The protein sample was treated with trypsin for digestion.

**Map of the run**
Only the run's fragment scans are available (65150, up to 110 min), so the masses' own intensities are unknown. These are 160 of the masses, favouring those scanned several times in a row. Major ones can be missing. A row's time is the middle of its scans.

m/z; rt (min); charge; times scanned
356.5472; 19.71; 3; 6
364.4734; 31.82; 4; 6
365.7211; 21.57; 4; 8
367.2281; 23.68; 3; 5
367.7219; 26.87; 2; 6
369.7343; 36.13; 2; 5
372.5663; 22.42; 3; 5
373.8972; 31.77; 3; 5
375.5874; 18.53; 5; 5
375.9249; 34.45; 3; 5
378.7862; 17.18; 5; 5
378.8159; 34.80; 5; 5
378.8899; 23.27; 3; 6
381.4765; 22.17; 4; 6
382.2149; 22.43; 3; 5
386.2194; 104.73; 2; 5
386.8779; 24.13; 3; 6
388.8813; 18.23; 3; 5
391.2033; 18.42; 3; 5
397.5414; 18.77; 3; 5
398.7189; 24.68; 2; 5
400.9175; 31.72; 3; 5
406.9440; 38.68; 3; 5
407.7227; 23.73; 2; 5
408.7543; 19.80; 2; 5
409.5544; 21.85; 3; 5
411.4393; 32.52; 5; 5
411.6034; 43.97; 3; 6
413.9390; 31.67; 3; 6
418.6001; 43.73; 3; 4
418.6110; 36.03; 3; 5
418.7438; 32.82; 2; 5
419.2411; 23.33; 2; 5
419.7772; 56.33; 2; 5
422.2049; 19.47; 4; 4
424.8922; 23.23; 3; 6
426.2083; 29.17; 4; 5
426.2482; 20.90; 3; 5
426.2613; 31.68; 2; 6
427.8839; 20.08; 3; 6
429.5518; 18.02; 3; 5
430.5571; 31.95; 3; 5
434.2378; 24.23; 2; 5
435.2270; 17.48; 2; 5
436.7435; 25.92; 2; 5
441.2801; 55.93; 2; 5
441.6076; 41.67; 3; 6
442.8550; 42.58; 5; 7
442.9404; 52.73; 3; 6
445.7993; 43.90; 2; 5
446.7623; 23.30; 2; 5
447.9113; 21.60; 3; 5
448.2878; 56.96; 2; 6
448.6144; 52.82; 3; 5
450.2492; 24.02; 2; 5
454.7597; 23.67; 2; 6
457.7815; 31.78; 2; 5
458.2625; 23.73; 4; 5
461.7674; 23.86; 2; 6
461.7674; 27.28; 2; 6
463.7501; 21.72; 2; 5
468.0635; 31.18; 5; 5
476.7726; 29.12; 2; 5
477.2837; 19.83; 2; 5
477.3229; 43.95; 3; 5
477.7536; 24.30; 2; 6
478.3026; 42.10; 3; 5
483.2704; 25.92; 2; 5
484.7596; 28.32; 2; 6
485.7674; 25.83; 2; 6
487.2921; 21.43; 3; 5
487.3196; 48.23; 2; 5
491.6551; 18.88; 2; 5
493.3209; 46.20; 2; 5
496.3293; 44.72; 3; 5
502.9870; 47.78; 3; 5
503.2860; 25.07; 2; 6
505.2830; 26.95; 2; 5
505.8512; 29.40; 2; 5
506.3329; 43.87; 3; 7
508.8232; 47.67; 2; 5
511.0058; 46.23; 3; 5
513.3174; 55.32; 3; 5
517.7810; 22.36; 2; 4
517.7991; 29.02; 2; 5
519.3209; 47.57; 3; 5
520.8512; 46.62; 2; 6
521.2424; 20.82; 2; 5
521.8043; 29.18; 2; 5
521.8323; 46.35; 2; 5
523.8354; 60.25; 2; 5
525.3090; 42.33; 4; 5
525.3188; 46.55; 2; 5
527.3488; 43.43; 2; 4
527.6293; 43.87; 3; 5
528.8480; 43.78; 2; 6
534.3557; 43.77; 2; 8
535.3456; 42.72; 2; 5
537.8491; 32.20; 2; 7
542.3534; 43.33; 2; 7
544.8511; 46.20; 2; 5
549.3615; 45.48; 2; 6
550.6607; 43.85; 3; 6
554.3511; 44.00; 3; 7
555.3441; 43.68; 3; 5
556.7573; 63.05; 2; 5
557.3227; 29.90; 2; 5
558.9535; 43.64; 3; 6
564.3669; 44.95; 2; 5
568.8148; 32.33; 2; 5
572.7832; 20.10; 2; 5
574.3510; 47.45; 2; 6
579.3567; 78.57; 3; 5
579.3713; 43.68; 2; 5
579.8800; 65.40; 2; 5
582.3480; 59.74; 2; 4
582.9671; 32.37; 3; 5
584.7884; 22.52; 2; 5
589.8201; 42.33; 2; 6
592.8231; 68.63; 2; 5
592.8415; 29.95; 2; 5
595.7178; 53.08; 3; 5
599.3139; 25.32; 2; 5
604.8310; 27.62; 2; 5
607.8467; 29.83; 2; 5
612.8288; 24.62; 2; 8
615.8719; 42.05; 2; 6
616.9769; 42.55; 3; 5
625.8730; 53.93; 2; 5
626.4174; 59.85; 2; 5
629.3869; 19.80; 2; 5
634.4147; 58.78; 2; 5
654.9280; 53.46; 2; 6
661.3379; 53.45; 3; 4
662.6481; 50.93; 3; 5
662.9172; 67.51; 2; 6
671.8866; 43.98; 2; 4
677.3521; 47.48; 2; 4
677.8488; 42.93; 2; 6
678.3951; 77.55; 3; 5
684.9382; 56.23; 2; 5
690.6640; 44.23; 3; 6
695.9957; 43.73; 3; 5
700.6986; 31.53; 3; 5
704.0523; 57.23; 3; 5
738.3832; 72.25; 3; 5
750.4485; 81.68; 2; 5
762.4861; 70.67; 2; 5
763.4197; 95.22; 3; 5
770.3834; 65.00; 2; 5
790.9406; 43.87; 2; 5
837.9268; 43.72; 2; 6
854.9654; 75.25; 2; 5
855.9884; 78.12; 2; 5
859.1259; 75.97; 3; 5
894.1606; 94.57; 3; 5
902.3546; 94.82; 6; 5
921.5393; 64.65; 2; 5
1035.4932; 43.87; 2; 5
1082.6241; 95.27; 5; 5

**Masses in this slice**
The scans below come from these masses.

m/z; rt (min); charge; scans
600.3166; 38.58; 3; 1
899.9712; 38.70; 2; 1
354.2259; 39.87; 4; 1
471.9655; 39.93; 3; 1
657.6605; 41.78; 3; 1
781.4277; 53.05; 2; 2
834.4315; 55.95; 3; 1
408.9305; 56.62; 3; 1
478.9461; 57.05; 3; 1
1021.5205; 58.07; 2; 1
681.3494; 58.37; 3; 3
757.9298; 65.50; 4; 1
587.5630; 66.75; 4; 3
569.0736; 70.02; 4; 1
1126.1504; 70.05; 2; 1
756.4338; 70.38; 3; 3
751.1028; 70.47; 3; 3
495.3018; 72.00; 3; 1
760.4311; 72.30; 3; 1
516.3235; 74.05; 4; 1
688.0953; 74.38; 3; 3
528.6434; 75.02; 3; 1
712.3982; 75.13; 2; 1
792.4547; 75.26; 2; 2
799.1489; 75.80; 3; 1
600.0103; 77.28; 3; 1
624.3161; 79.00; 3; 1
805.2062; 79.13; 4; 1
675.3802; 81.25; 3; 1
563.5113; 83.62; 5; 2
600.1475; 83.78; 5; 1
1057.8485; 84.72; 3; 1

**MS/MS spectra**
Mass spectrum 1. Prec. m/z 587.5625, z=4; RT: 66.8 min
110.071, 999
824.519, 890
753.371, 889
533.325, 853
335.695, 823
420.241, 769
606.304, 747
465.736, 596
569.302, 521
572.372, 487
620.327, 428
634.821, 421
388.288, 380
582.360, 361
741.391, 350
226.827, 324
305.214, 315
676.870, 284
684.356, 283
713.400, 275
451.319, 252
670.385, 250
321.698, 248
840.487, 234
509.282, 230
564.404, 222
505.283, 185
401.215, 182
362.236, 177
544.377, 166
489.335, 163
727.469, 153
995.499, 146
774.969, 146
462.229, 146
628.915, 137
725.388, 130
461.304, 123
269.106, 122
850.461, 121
Best candidate: [+304.2071]-N[+0.9840]GEFIEITEK[+304.2071]DTEGR [near certain, 99%]
Fragment annotation: 462.229 -> y4 | 505.283 -> y6(2+) | 620.327 -> y8(2+) | 676.870 -> y9(2+) | 741.391 -> y10(2+) | 420.241 -> b1 | 606.304 -> b3 | 753.371 -> b4 | 995.499 -> b6 | 305.214 -> tag ion

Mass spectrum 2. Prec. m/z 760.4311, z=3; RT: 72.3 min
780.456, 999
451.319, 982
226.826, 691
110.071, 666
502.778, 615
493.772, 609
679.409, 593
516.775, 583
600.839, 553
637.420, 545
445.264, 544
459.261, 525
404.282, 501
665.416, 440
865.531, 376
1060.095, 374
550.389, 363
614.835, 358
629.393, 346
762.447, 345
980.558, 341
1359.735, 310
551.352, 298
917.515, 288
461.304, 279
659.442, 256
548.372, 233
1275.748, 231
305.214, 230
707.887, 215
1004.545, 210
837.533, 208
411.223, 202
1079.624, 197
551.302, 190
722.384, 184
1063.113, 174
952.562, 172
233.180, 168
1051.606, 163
Best candidate: [+304.2071]-VFQTHSPVVDS[+27.9949]ISVK[+304.2071] [toss-up, 45%]; else [+304.2071]-VFQTHSPVVDSIS[+27.9949]VK[+304.2071] [toss-up, 40%]
Localization is not certain.
Fragment annotation (best match): 451.319 -> y1 | 550.389 -> y2 | 637.420 -> y3 | 865.531 -> y5 | 980.558 -> y6 | 1079.624 -> y7 | 1275.748 -> y9 | 404.282 -> b1 | 551.352 -> b2 | 679.409 -> b3 | 780.456 -> b4 | 917.515 -> b5 | 459.261 -> b5(2+) | 1004.545 -> b6 | 502.778 -> b6(2+) | 551.302 -> b7(2+) | 600.839 -> b8(2+) | 707.887 -> b10(2+) | 762.447 -> b4-18 | 493.772 -> b6-18(2+) | 411.223 -> int. PVVD | 110.071 -> imm. H | 305.214 -> tag ion

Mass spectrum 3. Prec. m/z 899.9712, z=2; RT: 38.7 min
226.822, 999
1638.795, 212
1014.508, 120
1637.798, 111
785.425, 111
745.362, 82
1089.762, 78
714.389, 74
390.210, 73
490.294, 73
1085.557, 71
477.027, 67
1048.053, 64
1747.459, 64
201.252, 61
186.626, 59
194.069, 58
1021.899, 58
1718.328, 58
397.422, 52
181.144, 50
Best candidate: [+304.2071]-ANSHAPEAVVEGASR [very likely, 90%]
Fragment annotation: 390.210 -> y4 | 1014.508 -> y10 | 1085.557 -> y11 | 490.294 -> b2 | 714.389 -> b4 | 785.425 -> b5

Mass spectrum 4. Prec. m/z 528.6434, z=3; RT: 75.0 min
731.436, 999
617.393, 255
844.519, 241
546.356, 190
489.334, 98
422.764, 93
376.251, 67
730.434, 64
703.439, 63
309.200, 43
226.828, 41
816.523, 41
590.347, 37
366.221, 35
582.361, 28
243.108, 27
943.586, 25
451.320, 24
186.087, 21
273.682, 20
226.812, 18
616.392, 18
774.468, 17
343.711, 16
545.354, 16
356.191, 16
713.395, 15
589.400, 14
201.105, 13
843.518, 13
Best candidate: [+304.2071]-AVDLAPMMK[+304.2071] [very likely, 90%]
Fragment annotation: 451.320 -> y1 | 582.361 -> y2 | 713.395 -> y3 | 376.251 -> b1 | 590.347 -> b3 | 703.439 -> b4 | 774.468 -> b5

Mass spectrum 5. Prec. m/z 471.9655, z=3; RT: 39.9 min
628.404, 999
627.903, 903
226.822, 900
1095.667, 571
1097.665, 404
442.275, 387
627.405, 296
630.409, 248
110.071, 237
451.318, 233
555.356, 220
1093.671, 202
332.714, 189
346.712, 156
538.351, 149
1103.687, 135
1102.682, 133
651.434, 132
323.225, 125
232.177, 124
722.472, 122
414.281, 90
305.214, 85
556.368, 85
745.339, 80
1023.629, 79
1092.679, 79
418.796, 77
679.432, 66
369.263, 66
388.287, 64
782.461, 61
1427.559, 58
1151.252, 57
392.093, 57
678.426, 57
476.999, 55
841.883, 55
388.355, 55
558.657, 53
Best candidate: [+304.2071]-HIHALSK[+304.2071] [near certain, 99%]
Fragment annotation: 451.318 -> y1 | 538.351 -> y2 | 651.434 -> y3 | 722.472 -> y4 | 442.275 -> b1 | 555.356 -> b2 | 346.712 -> b3(2+) | 414.281 -> a1 | 110.071 -> imm. H | 305.214 -> tag ion

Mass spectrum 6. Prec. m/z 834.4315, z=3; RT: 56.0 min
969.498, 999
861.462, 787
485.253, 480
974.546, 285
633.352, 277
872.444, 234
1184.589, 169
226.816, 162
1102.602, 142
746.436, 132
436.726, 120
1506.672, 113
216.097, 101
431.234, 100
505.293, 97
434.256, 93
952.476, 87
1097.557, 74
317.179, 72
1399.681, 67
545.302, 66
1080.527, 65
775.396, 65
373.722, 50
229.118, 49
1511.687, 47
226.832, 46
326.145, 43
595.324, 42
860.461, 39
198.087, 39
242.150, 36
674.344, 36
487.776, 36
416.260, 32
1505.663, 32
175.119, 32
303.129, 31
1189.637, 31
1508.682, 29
Best candidate: [+304.2071]-EAQLDIQSQSQPPTEEQLR [near certain, 99%]
Fragment annotation: 175.119 -> y1 | 416.260 -> y3 | 545.302 -> y4 | 674.344 -> y5 | 775.396 -> y6 | 872.444 -> y7 | 436.726 -> y7(2+) | 969.498 -> y8 | 485.253 -> y8(2+) | 1097.557 -> y9 | 1184.589 -> y10 | 1399.681 -> y12 | 434.256 -> b1 | 505.293 -> b2 | 633.352 -> b3 | 746.436 -> b4 | 861.462 -> b5 | 974.546 -> b6 | 1102.602 -> b7 | 1189.637 -> b8 | 952.476 -> y8-17 | 1080.527 -> y9-17 | 198.087 -> int. QS-18 | 216.097 -> int. QS | 229.118 -> int. LD | 242.150 -> int. QL | 303.129 -> int. SQS

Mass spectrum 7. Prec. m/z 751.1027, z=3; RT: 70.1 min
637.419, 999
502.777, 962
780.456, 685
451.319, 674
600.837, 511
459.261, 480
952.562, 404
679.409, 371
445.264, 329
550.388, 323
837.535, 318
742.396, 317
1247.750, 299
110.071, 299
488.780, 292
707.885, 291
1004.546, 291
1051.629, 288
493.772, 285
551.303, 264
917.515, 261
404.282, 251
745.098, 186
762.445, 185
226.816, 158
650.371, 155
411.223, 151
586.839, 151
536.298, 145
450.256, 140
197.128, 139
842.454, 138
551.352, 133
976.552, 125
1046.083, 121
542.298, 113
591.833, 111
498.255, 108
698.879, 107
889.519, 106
Best candidate: [+304.2071]-VFQTHSPVVDSISVK[+304.2071] [near certain, 99%]
Fragment annotation: 451.319 -> y1 | 550.388 -> y2 | 637.419 -> y3 | 837.535 -> y5 | 952.562 -> y6 | 1051.629 -> y7 | 1247.750 -> y9 | 404.282 -> b1 | 551.352 -> b2 | 679.409 -> b3 | 780.456 -> b4 | 917.515 -> b5 | 459.261 -> b5(2+) | 1004.546 -> b6 | 502.777 -> b6(2+) | 551.303 -> b7(2+) | 600.837 -> b8(2+) | 650.371 -> b9(2+) | 707.885 -> b10(2+) | 762.445 -> b4-18 | 450.256 -> b5-18(2+) | 493.772 -> b6-18(2+) | 542.298 -> b7-18(2+) | 591.833 -> b8-18(2+) | 698.879 -> b10-18(2+) | 742.396 -> b11-18(2+) | 842.454 -> b13-18(2+) | 889.519 -> a5 | 976.552 -> a6 | 745.098 -> precursor-18(3+) | 197.128 -> int. PV | 411.223 -> int. PVVD | 498.255 -> int. PVVDS | 110.071 -> imm. H

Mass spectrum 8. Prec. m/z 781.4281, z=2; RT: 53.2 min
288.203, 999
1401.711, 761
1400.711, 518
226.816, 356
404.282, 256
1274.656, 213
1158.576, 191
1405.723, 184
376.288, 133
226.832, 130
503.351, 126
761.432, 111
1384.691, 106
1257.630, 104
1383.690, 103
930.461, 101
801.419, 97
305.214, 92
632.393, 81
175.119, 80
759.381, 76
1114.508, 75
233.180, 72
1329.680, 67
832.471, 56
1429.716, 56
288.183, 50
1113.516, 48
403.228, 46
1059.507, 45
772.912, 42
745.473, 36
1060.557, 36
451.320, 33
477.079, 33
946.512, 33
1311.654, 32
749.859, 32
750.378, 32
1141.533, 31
Best candidate: [+304.2071]-VVEEANNVDIR [near certain, 99%]
Fragment annotation: 175.119 -> y1 | 288.203 -> y2 | 403.228 -> y3 | 801.419 -> y7 | 930.461 -> y8 | 1059.507 -> y9 | 1158.576 -> y10 | 404.282 -> b1 | 503.351 -> b2 | 632.393 -> b3 | 761.432 -> b4 | 832.471 -> b5 | 946.512 -> b6 | 1060.557 -> b7 | 1274.656 -> b9 | 1257.630 -> b9-17 | 376.288 -> a1 | 772.912 -> precursor-17(2+) | 305.214 -> tag ion

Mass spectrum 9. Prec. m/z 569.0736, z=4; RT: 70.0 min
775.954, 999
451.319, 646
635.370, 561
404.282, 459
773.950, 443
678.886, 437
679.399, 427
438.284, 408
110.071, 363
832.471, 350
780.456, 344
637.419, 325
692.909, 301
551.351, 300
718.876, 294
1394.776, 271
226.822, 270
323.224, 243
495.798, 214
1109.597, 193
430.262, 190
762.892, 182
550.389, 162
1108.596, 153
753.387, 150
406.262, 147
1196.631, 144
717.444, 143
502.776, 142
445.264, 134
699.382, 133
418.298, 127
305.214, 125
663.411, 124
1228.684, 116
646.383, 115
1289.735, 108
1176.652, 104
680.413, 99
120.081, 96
Compared with scan 7, this peptide measures about 21.98 Da heavier. Recurring here: that scan's b1, b2, b4, b6(2+), y1, y2 and y3. Moved by the same mass, divided by the ion's charge: scan 7's b10(2+) to 718.876.
Best candidate: [+304.2071]-VFQTHSPVVDSISVK[+304.2071] with a sodium ion in place of a proton (+21.982 Da) (unlocalised) [very likely, 90%]
Fragment annotation: 451.319 -> y1 | 550.389 -> y2 | 637.419 -> y3 | 635.370 -> y9(2+) | 678.886 -> y10(2+) | 404.282 -> b1 | 551.351 -> b2 | 780.456 -> b4 | 502.776 -> b6(2+) | 718.876 -> b10(2+) | 753.387 -> b11-18(2+) | 110.071 -> imm. H | 120.081 -> imm. F | 305.214 -> tag ion

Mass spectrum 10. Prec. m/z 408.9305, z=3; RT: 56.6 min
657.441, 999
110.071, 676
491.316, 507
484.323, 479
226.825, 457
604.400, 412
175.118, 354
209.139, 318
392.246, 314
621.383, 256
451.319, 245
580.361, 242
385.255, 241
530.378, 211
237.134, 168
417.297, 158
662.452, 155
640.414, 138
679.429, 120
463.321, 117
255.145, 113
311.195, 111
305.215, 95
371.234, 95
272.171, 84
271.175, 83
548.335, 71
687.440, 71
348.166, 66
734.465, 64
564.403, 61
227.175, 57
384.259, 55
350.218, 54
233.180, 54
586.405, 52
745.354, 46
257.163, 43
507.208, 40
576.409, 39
Best candidate: [+304.2071]-SVLHVLPR [near certain, 99%]
Fragment annotation: 175.118 -> y1 | 272.171 -> y2 | 385.255 -> y3 | 484.323 -> y4 | 621.383 -> y5 | 311.195 -> y5(2+) | 734.465 -> y6 | 392.246 -> b1 | 491.316 -> b2 | 604.400 -> b3 | 371.234 -> b4(2+) | 255.145 -> y2-17 | 463.321 -> a2 | 576.409 -> a3 | 209.139 -> int. HV-28 | 237.134 -> int. HV | 350.218 -> int. VLH | 110.071 -> imm. H | 305.215 -> tag ion

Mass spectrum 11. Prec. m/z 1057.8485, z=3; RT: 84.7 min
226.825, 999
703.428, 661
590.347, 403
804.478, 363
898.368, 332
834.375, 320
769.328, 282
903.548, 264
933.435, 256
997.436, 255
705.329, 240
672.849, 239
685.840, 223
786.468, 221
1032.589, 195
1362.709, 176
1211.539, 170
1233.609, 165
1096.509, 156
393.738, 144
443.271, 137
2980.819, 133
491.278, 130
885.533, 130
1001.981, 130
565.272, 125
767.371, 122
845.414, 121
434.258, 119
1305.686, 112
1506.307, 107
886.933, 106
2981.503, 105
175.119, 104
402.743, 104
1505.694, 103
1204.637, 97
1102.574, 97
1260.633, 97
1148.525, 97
Best candidate: [+304.2071]-EGVITVEDGTGLQDELDVVEGM[+15.9949]QFDR [near certain, 99%]
Fragment annotation: 175.119 -> y1 | 565.272 -> y4 | 769.328 -> y6 | 898.368 -> y7 | 997.436 -> y8 | 1096.509 -> y9 | 1211.539 -> y10 | 434.258 -> b1 | 491.278 -> b2 | 590.347 -> b3 | 703.428 -> b4 | 804.478 -> b5 | 903.548 -> b6 | 1032.589 -> b7 | 1204.637 -> b9 | 1305.686 -> b10 | 1362.709 -> b11 | 705.329 -> y6-64 | 834.375 -> y7-64 | 933.435 -> y8-64 | 786.468 -> b5-18 | 885.533 -> b6-18

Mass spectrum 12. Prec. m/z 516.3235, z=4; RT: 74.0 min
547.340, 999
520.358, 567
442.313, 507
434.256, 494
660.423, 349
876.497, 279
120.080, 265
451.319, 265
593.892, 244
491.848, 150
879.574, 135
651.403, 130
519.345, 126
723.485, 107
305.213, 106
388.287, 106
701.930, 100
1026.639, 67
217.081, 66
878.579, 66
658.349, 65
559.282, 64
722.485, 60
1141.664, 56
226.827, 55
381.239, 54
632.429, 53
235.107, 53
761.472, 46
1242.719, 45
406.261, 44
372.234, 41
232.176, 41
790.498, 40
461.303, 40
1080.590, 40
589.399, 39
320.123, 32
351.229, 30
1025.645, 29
Best candidate: [+304.2071]-ELITDFGVK[+304.2071]K[+304.2071] [near certain, 99%]
Fragment annotation: 451.319 -> y1 | 442.313 -> y2(2+) | 491.848 -> y3(2+) | 520.358 -> y4(2+) | 593.892 -> y5(2+) | 651.403 -> y6(2+) | 701.930 -> y7(2+) | 434.256 -> b1 | 547.340 -> b2 | 660.423 -> b3 | 761.472 -> b4 | 876.497 -> b5 | 1080.590 -> b7 | 406.261 -> a1 | 519.345 -> a2 | 632.429 -> a3 | 217.081 -> int. TD | 320.123 -> int. DFG | 589.399 -> int. GVK[+304.2071] | 120.080 -> imm. F | 305.213 -> tag ion

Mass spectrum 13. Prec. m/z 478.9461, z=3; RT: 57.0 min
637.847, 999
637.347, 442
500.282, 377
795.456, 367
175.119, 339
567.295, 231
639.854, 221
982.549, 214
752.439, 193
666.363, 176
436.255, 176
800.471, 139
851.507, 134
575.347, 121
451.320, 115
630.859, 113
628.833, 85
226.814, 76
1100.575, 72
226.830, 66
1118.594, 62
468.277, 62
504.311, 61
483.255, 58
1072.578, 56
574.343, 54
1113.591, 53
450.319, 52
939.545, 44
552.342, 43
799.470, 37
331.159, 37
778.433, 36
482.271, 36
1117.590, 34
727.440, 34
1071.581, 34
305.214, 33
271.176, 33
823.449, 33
Best candidate: [+304.2071]-MMVIRPVER [near certain, 99%]
Fragment annotation: 175.119 -> y1 | 500.282 -> y4 | 436.255 -> b1 | 567.295 -> b2 | 666.363 -> b3 | 468.277 -> b5(2+) | 630.859 -> b8(2+) | 482.271 -> y4-18 | 483.255 -> y4-17 | 752.439 -> y6-17 | 851.507 -> y7-17 | 982.549 -> y8-17 | 305.214 -> tag ion

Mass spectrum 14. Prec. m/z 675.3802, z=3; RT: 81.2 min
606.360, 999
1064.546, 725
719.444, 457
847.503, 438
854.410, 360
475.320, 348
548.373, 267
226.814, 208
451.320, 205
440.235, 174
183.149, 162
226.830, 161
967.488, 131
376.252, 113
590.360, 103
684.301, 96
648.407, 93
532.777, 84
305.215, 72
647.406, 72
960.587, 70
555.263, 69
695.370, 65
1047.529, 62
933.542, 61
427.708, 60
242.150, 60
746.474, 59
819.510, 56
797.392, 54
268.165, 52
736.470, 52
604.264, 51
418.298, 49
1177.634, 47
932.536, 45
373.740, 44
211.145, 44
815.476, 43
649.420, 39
Best candidate: [+304.2071]-AVMIQIPIGLEDQHR [near certain, 99%]
Fragment annotation: 440.235 -> y3 | 555.263 -> y4 | 684.301 -> y5 | 797.392 -> y6 | 854.410 -> y7 | 427.708 -> y7(2+) | 967.488 -> y8 | 1064.546 -> y9 | 532.777 -> y9(2+) | 1177.634 -> y10 | 376.252 -> b1 | 475.320 -> b2 | 606.360 -> b3 | 719.444 -> b4 | 847.503 -> b5 | 960.587 -> b6 | 1047.529 -> y9-17 | 819.510 -> a5 | 183.149 -> int. IP-28 | 211.145 -> int. IP | 242.150 -> int. IQ | 268.165 -> int. PIG | 305.215 -> tag ion

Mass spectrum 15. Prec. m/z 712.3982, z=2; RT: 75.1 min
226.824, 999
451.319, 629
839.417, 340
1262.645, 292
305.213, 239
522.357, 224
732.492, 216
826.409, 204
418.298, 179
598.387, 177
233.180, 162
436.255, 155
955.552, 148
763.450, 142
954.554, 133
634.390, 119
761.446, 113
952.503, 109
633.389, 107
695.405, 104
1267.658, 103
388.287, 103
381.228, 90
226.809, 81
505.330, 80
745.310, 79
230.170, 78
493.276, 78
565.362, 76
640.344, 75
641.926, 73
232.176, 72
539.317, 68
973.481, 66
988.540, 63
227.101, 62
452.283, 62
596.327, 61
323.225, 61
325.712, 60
Best candidate: [+304.2071]-MGFADFK[+304.2071] [near certain, 99%]
Fragment annotation: 451.319 -> y1 | 598.387 -> y2 | 988.540 -> y6 | 436.255 -> b1 | 493.276 -> b2 | 640.344 -> b3 | 826.409 -> b5 | 973.481 -> b6 | 695.405 -> y3-18 | 305.213 -> tag ion

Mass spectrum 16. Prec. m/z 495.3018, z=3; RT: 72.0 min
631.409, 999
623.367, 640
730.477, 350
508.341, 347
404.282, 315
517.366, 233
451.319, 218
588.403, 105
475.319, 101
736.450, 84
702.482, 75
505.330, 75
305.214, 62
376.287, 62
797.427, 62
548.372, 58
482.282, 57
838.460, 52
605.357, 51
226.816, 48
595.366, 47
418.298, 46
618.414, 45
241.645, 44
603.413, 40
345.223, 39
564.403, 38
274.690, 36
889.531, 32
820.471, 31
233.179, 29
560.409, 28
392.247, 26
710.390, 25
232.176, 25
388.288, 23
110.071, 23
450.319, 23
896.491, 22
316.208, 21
Best candidate: [+304.2071]-IGIVSDIHIGR [very likely, 90%]
Fragment annotation: 345.223 -> y3 | 482.282 -> y4 | 241.645 -> y4(2+) | 595.366 -> y5 | 710.390 -> y6 | 797.427 -> y7 | 896.491 -> y8 | 418.298 -> b1 | 475.319 -> b2 | 588.403 -> b3 | 889.531 -> b6 | 560.409 -> a3 | 110.071 -> imm. H | 305.214 -> tag ion

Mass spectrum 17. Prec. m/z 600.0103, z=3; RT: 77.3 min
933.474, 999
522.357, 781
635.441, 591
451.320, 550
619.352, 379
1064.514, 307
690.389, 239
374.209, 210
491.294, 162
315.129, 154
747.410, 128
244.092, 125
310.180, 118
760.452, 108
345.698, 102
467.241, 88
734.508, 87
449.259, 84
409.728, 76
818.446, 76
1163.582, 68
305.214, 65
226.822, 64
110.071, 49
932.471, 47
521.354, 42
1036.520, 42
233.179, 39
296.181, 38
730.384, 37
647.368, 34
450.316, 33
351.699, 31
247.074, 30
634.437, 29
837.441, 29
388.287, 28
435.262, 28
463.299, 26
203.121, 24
Best candidate: [+304.2071]-WQAGADMVLAK[+304.2071] [near certain, 99%]
Fragment annotation: 451.320 -> y1 | 522.357 -> y2 | 635.441 -> y3 | 734.508 -> y4 | 491.294 -> b1 | 619.352 -> b2 | 690.389 -> b3 | 747.410 -> b4 | 818.446 -> b5 | 933.474 -> b6 | 1064.514 -> b7 | 1163.582 -> b8 | 730.384 -> b4-17 | 463.299 -> a1 | 1036.520 -> a7 | 244.092 -> int. GAD | 247.074 -> int. DM | 315.129 -> int. AGAD | 305.214 -> tag ion

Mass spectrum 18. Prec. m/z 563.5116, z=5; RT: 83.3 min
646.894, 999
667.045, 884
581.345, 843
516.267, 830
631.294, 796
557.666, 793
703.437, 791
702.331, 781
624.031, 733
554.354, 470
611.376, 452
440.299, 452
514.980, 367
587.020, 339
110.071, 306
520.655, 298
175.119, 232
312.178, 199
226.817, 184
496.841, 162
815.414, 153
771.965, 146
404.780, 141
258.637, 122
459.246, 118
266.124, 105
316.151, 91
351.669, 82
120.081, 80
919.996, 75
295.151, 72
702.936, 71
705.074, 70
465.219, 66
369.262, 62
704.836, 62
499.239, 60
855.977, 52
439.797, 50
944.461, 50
Best candidate: [+304.2071]-K[+304.2071]AAIDNAIHQAQELAN[+0.9840]GFHR [near certain, 99%]
Fragment annotation: 175.119 -> y1 | 312.178 -> y2 | 459.246 -> y3 | 516.267 -> y4 | 258.637 -> y4(2+) | 631.294 -> y5 | 316.151 -> y5(2+) | 702.331 -> y6 | 351.669 -> y6(2+) | 815.414 -> y7 | 944.461 -> y8 | 704.836 -> y12(2+) | 369.262 -> b1(2+) | 404.780 -> b2(2+) | 440.299 -> b3(2+) | 496.841 -> b4(2+) | 554.354 -> b5(2+) | 611.376 -> b6(2+) | 646.894 -> b7(2+) | 703.437 -> b8(2+) | 771.965 -> b9(2+) | 514.980 -> b9(3+) | 557.666 -> b10(3+) | 581.345 -> b11(3+) | 624.031 -> b12(3+) | 667.045 -> b13(3+) | 295.151 -> y2-17 | 499.239 -> y4-17 | 266.124 -> int. HQ | 465.219 -> int. HQAQ | 110.071 -> imm. H | 120.081 -> imm. F

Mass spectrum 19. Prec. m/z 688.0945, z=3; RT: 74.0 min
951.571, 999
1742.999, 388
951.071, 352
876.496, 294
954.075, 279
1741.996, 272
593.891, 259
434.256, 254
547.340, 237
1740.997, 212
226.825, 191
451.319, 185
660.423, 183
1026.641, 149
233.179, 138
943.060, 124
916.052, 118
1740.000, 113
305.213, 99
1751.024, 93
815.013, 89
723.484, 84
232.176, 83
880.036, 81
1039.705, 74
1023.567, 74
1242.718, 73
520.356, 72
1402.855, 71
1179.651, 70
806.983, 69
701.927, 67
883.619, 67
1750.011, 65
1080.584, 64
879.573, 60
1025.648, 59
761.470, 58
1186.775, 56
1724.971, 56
The same neutral mass as scan 12, in a different charge state and at about the same time. Recurring here: scan 12's b3, b4, b5, b7, y1, y4(2+), y5(2+) and y7(2+).
Best candidate: [+304.2071]-ELITDFGVK[+304.2071]K[+304.2071] [near certain, 99%]
Fragment annotation: 451.319 -> y1 | 883.619 -> y2 | 1039.705 -> y4 | 520.356 -> y4(2+) | 1186.775 -> y5 | 593.891 -> y5(2+) | 1402.855 -> y7 | 701.927 -> y7(2+) | 815.013 -> y9(2+) | 434.256 -> b1 | 547.340 -> b2 | 660.423 -> b3 | 761.470 -> b4 | 876.496 -> b5 | 1023.567 -> b6 | 1080.584 -> b7 | 1179.651 -> b8 | 305.213 -> tag ion

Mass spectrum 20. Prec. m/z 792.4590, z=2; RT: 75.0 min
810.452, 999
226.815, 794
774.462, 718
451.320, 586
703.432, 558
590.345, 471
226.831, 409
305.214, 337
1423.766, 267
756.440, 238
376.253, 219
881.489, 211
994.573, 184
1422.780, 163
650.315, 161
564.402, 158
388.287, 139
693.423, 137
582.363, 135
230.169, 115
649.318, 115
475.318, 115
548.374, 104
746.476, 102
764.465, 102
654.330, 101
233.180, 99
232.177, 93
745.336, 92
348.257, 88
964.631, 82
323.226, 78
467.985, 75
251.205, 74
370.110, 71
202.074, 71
The same neutral mass as scan 4, in a different charge state and at about the same time. The peaks in common include scan 4's b1, b3, b4, b5, y1 and y2.
Best candidate: [+304.2071]-AVDLAPMMK[+304.2071] [near certain, 99%]
Fragment annotation: 451.320 -> y1 | 582.363 -> y2 | 810.452 -> y4 | 881.489 -> y5 | 994.573 -> y6 | 376.253 -> b1 | 475.318 -> b2 | 590.345 -> b3 | 703.432 -> b4 | 774.462 -> b5 | 348.257 -> a1 | 746.476 -> a5 | 305.214 -> tag ion

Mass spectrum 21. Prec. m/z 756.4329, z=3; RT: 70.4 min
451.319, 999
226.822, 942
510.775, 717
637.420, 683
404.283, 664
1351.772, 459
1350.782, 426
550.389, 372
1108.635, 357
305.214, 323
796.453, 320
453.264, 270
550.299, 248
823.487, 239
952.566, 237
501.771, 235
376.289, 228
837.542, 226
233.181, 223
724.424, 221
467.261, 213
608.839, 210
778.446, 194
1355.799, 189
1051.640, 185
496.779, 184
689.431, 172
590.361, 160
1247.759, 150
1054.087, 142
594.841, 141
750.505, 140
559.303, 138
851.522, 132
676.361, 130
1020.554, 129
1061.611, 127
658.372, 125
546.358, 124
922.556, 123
Best candidate: not identified

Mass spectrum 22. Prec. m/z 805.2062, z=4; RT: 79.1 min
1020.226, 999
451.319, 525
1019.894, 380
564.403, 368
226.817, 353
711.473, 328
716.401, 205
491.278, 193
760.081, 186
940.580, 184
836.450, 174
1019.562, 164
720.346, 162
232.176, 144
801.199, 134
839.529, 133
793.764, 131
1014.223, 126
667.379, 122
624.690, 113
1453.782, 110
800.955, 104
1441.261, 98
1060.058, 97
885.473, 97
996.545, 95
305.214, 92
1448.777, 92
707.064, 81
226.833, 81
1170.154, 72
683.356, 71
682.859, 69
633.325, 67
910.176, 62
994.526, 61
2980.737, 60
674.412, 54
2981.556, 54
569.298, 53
Best candidate: [+304.2071]-ADGGDK[+304.2071]GK[+304.2071]TEQFMTQFLK[+304.2071] [near certain, 99%]
Fragment annotation: 451.319 -> y1 | 564.403 -> y2 | 711.473 -> y3 | 839.529 -> y4 | 940.580 -> y5 | 491.278 -> b2 | 720.346 -> b5 | 624.690 -> b10(3+) | 667.379 -> b11(3+) | 716.401 -> b12(3+) | 760.081 -> b13(3+) | 793.764 -> b14(3+) | 836.450 -> b15(3+) | 885.473 -> b16(3+) | 800.955 -> precursor-17(4+) | 305.214 -> tag ion | 801.199 -> precursor-17(4+) 13C

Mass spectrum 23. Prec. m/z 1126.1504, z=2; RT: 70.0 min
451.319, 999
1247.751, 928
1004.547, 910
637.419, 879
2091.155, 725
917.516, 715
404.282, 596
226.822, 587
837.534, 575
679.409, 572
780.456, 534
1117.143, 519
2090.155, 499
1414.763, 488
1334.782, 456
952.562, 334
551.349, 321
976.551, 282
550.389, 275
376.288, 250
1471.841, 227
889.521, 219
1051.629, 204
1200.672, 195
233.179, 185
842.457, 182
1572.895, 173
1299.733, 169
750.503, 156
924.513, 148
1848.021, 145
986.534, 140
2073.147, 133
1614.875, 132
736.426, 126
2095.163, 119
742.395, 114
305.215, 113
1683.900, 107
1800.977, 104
Same neutral mass as scan 7, in a different charge state and at about the same time. Recurring here: scan 7's b6, y1, y2, y3, y5, y6, y7 and y9.
Best candidate: [+304.2071]-VFQTHSPVVDSISVK[+304.2071] [near certain, 99%]
Fragment annotation: 451.319 -> y1 | 550.389 -> y2 | 637.419 -> y3 | 750.503 -> y4 | 837.534 -> y5 | 952.562 -> y6 | 1051.629 -> y7 | 1247.751 -> y9 | 1334.782 -> y10 | 1471.841 -> y11 | 736.426 -> y11(2+) | 1572.895 -> y12 | 1848.021 -> y14 | 924.513 -> y14(2+) | 404.282 -> b1 | 551.349 -> b2 | 679.409 -> b3 | 780.456 -> b4 | 917.516 -> b5 | 1004.547 -> b6 | 1200.672 -> b8 | 1299.733 -> b9 | 1414.763 -> b10 | 1614.875 -> b12 | 1800.977 -> b14 | 986.534 -> b6-18 | 742.395 -> b11-18(2+) | 1683.900 -> b13-18 | 842.457 -> b13-18(2+) | 376.288 -> a1 | 889.521 -> a5 | 976.551 -> a6 | 1117.143 -> precursor-18(2+) | 305.215 -> tag ion

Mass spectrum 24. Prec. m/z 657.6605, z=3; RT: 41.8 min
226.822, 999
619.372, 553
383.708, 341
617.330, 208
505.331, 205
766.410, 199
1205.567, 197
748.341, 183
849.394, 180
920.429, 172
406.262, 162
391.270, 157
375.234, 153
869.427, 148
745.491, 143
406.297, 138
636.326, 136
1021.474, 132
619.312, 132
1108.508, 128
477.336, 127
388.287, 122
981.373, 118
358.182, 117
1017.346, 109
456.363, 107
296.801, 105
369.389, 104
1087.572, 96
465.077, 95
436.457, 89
Best candidate: [+304.2071]-TVNM[+15.9949]PSTATEEDISR [near certain, 99%]
Fragment annotation: 375.234 -> y3 | 619.312 -> y5 | 748.341 -> y6 | 849.394 -> y7 | 920.429 -> y8 | 1021.474 -> y9 | 1108.508 -> y10 | 1205.567 -> y11 | 406.262 -> b1 | 505.331 -> b2 | 619.372 -> b3 | 766.410 -> b4 | 477.336 -> a2 | 636.326 -> precursor-64(3+)

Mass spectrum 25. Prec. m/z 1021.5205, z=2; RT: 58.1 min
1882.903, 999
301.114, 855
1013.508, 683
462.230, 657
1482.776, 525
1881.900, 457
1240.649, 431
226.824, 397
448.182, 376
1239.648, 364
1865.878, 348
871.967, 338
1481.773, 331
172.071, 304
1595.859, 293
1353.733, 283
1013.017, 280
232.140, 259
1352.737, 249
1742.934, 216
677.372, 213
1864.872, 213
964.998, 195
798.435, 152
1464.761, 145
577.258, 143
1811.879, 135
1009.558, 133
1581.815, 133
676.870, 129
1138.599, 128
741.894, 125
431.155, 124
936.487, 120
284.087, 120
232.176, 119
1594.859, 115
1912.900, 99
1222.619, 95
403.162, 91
Against scan 1, this peptide measures about 305.19 Da lighter. Shared peaks include that scan's y4 and y9(2+). Shifted by that mass: that scan's b3 to 301.114, b4 to 448.182.
Best candidate: NGEFIEITEK[+304.2071]DTEGR [near certain, 99%]
Fragment annotation: 232.140 -> y2 | 462.230 -> y4 | 577.258 -> y5 | 1009.558 -> y6 | 1138.599 -> y7 | 1239.648 -> y8 | 1352.737 -> y9 | 676.870 -> y9(2+) | 1481.773 -> y10 | 1594.859 -> y11 | 172.071 -> b2 | 301.114 -> b3 | 448.182 -> b4 | 1222.619 -> y8-17 | 284.087 -> b3-17 | 431.155 -> b4-17 | 677.372 -> y9(2+) 13C | 1240.649 -> y8 13C | 1353.733 -> y9 13C | 1482.776 -> y10 13C

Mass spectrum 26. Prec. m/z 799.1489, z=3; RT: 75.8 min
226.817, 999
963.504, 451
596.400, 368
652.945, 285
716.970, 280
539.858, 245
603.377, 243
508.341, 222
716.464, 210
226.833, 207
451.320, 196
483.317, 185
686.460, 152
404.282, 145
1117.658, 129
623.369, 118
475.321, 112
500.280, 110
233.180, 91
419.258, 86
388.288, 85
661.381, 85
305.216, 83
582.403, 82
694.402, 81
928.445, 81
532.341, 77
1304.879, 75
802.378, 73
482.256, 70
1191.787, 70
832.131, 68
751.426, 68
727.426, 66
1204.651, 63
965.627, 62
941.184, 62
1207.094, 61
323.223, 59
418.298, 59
Best candidate: [+304.2071]-IK[+304.2071]DLILQPDQDGK[+304.2071] [near certain, 99%]
Fragment annotation: 451.320 -> y1 | 508.341 -> y2 | 623.369 -> y3 | 751.426 -> y4 | 963.504 -> y6 | 482.256 -> y6(2+) | 1204.651 -> y8 | 418.298 -> b1 | 965.627 -> b3 | 483.317 -> b3(2+) | 539.858 -> b4(2+) | 1191.787 -> b5 | 596.400 -> b5(2+) | 1304.879 -> b6 | 652.945 -> b6(2+) | 716.970 -> b7(2+) | 305.216 -> tag ion

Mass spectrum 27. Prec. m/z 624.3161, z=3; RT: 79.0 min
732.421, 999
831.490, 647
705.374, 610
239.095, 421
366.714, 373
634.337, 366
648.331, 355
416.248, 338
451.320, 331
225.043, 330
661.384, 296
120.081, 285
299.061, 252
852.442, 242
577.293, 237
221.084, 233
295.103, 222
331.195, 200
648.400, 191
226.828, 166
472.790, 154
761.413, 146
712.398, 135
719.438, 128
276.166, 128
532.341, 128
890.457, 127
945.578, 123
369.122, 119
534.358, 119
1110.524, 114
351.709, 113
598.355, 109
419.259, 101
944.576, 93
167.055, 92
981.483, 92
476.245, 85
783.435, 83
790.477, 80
Best candidate: [+304.2071]-DVDAFEELATAETR [near certain, 99%]
Fragment annotation: 276.166 -> y2 | 476.245 -> y4 | 577.293 -> y5 | 648.331 -> y6 | 761.413 -> y7 | 890.457 -> y8 | 634.337 -> b3 | 705.374 -> b4 | 852.442 -> b5 | 981.483 -> b6 | 1110.524 -> b7 | 120.081 -> imm. F

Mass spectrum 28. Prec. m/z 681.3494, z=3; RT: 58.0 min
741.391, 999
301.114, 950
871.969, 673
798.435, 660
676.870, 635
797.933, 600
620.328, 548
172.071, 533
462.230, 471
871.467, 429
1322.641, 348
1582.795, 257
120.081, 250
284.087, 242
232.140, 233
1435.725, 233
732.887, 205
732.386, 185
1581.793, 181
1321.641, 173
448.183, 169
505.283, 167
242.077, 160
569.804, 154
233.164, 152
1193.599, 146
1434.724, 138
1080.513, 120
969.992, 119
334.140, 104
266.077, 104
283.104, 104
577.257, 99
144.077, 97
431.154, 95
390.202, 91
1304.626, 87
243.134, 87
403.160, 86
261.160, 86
Same neutral mass as scan 25, at another charge and at about the same time. Recurring here: that scan's b2, b3, b4, y2, y4, y5 and y9(2+).
Best candidate: NGEFIEITEK[+304.2071]DTEGR [near certain, 99%]
Fragment annotation: 232.140 -> y2 | 462.230 -> y4 | 577.257 -> y5 | 505.283 -> y6(2+) | 569.804 -> y7(2+) | 620.328 -> y8(2+) | 676.870 -> y9(2+) | 741.391 -> y10(2+) | 797.933 -> y11(2+) | 871.467 -> y12(2+) | 172.071 -> b2 | 301.114 -> b3 | 448.183 -> b4 | 732.386 -> y10-18(2+) | 283.104 -> b3-18 | 284.087 -> b3-17 | 431.154 -> b4-17 | 144.077 -> a2 | 233.164 -> int. FI-28 | 243.134 -> int. IE | 261.160 -> int. FI | 334.140 -> int. GEF | 390.202 -> int. EFI | 120.081 -> imm. F | 732.887 -> y10-18(2+) 13C | 798.435 -> y11(2+) 13C | 871.969 -> y12(2+) 13C

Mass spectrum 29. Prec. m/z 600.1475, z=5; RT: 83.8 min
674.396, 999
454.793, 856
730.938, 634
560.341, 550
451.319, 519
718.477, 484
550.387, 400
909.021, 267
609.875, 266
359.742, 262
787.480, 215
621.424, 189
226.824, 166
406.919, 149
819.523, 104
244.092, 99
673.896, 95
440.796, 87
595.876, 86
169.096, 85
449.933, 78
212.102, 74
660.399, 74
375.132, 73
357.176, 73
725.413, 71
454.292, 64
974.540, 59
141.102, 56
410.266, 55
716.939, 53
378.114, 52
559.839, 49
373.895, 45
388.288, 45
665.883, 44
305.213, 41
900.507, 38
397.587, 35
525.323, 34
Best candidate: [+304.2071]-GNK[+304.2071]PNVELIQDMMVTPAVK[+304.2071] [near certain, 99%]
Fragment annotation: 451.319 -> y1 | 550.387 -> y2 | 621.424 -> y3 | 718.477 -> y4 | 359.742 -> y4(2+) | 819.523 -> y5 | 410.266 -> y5(2+) | 525.323 -> y7(2+) | 454.793 -> b3(2+) | 560.341 -> b5(2+) | 609.875 -> b6(2+) | 674.396 -> b7(2+) | 730.938 -> b8(2+) | 787.480 -> b9(2+) | 909.021 -> b11(2+) | 974.540 -> b12(2+) | 665.883 -> b7-17(2+) | 900.507 -> b11-17(2+) | 141.102 -> int. PA-28 | 169.096 -> int. PA | 212.102 -> int. PN | 244.092 -> int. QD | 357.176 -> int. IQD | 375.132 -> int. QDM | 378.114 -> int. DMM | 305.213 -> tag ion

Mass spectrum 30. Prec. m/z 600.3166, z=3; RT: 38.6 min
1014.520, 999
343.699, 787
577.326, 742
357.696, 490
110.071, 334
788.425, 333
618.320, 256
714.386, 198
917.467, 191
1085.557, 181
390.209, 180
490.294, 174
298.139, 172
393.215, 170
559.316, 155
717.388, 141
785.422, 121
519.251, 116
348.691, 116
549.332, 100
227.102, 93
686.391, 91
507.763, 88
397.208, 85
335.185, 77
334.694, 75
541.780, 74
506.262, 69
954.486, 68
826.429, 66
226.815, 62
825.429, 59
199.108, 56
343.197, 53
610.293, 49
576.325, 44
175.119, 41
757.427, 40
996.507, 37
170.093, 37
Same neutral mass as scan 3, in a different charge state and at about the same time. The peaks in common include that scan's b2, b4, b5, y4, y10 and y11.
Best candidate: [+304.2071]-ANSHAPEAVVEGASR [near certain, 99%]
Fragment annotation: 175.119 -> y1 | 390.209 -> y4 | 519.251 -> y5 | 618.320 -> y6 | 717.388 -> y7 | 788.425 -> y8 | 917.467 -> y9 | 1014.520 -> y10 | 507.763 -> y10(2+) | 1085.557 -> y11 | 490.294 -> b2 | 577.326 -> b3 | 714.386 -> b4 | 357.696 -> b4(2+) | 785.422 -> b5 | 393.215 -> b5(2+) | 506.262 -> b7(2+) | 541.780 -> b8(2+) | 996.507 -> y10-18 | 559.316 -> b3-18 | 348.691 -> b4-18(2+) | 549.332 -> a3 | 686.391 -> a4 | 757.427 -> a5 | 199.108 -> int. PE-28 | 227.102 -> int. PE | 298.139 -> int. APE | 397.208 -> int. PEAV | 110.071 -> imm. H

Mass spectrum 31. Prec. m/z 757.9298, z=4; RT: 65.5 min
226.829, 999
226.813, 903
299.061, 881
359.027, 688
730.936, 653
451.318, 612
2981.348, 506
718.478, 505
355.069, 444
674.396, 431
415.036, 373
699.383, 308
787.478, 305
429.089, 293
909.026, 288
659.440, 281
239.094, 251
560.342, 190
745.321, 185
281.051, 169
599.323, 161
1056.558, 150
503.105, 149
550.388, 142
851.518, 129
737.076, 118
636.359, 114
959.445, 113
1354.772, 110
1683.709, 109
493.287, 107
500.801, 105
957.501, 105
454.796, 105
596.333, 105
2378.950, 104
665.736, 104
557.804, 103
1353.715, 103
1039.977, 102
Relative to scan 29, the neutral mass is about 31.99 Da heavier. The peaks in common include scan 29's b5(2+), b7(2+), b8(2+), b9(2+), b11(2+), y1, y2 and y4.
Best candidate: [+304.2071]-GNK[+304.2071]PNVELIQDM[+15.9949]M[+15.9949]VTPAVK[+304.2071] [near certain, 99%]
Fragment annotation: 451.318 -> y1 | 550.388 -> y2 | 718.478 -> y4 | 454.796 -> b3(2+) | 560.342 -> b5(2+) | 674.396 -> b7(2+) | 730.936 -> b8(2+) | 787.478 -> b9(2+) | 851.518 -> b10(2+) | 909.026 -> b11(2+)

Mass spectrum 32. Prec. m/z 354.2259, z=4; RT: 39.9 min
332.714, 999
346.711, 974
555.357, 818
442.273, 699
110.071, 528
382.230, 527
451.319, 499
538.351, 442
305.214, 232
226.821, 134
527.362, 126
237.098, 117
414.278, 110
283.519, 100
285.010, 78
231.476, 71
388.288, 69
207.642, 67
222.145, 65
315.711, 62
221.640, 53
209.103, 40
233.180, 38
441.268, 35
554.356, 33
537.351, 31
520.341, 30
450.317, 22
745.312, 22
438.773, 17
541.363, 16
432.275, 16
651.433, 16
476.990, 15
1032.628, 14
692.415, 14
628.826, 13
The same neutral mass as scan 5, in a different charge state and at about the same time. The peaks in common include scan 5's b1, b2, b3(2+), y1, y2 and y3.
Best candidate: [+304.2071]-HIHALSK[+304.2071] [near certain, 99%]
Fragment annotation: 451.319 -> y1 | 538.351 -> y2 | 651.433 -> y3 | 442.273 -> b1 | 221.640 -> b1(2+) | 555.357 -> b2 | 692.415 -> b3 | 346.711 -> b3(2+) | 231.476 -> b3(3+) | 382.230 -> b4(2+) | 438.773 -> b5(2+) | 520.341 -> y2-18 | 537.351 -> b2-18 | 414.278 -> a1 | 527.362 -> a2 | 209.103 -> int. HA | 110.071 -> imm. H | 305.214 -> tag ion

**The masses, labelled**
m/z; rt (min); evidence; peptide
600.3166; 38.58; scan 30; [+304.2071]-ANSHAPEAVVEGASR
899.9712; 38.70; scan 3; [+304.2071]-ANSHAPEAVVEGASR
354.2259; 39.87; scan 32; [+304.2071]-HIHALSK[+304.2071]
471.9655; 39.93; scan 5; [+304.2071]-HIHALSK[+304.2071]
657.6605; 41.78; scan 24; [+304.2071]-TVNM[+15.9949]PSTATEEDISR
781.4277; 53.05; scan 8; [+304.2071]-VVEEANNVDIR
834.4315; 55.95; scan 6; [+304.2071]-EAQLDIQSQSQPPTEEQLR
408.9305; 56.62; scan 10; [+304.2071]-SVLHVLPR
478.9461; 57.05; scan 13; [+304.2071]-MMVIRPVER
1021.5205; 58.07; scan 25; NGEFIEITEK[+304.2071]DTEGR
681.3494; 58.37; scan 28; NGEFIEITEK[+304.2071]DTEGR
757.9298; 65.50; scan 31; [+304.2071]-GNK[+304.2071]PNVELIQDM[+15.9949]M[+15.9949]VTPAVK[+304.2071]
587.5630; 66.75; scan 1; [+304.2071]-N[+0.9840]GEFIEITEK[+304.2071]DTEGR
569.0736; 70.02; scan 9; [+304.2071]-VFQTHSPVVDSISVK[+304.2071] and a sodium ion in place of a proton (+21.982 Da), position not fixed by the fragments
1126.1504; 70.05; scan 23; [+304.2071]-VFQTHSPVVDSISVK[+304.2071]
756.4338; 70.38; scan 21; no label
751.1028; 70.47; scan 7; [+304.2071]-VFQTHSPVVDSISVK[+304.2071]
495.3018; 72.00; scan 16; [+304.2071]-IGIVSDIHIGR
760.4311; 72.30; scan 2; [+304.2071]-VFQTHSPVVDS[+27.9949]ISVK[+304.2071] (site uncertain)
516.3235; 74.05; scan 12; [+304.2071]-ELITDFGVK[+304.2071]K[+304.2071]
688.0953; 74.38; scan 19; [+304.2071]-ELITDFGVK[+304.2071]K[+304.2071]
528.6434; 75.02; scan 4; [+304.2071]-AVDLAPMMK[+304.2071]
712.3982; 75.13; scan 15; [+304.2071]-MGFADFK[+304.2071]
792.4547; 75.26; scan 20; [+304.2071]-AVDLAPMMK[+304.2071]
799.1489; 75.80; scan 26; [+304.2071]-IK[+304.2071]DLILQPDQDGK[+304.2071]
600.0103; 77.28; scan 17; [+304.2071]-WQAGADMVLAK[+304.2071]
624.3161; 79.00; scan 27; [+304.2071]-DVDAFEELATAETR
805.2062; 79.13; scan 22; [+304.2071]-ADGGDK[+304.2071]GK[+304.2071]TEQFMTQFLK[+304.2071]
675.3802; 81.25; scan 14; [+304.2071]-AVMIQIPIGLEDQHR
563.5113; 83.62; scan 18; [+304.2071]-K[+304.2071]AAIDNAIHQAQELAN[+0.9840]GFHR
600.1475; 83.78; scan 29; [+304.2071]-GNK[+304.2071]PNVELIQDMMVTPAVK[+304.2071]
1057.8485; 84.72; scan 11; [+304.2071]-EGVITVEDGTGLQDELDVVEGM[+15.9949]QFDR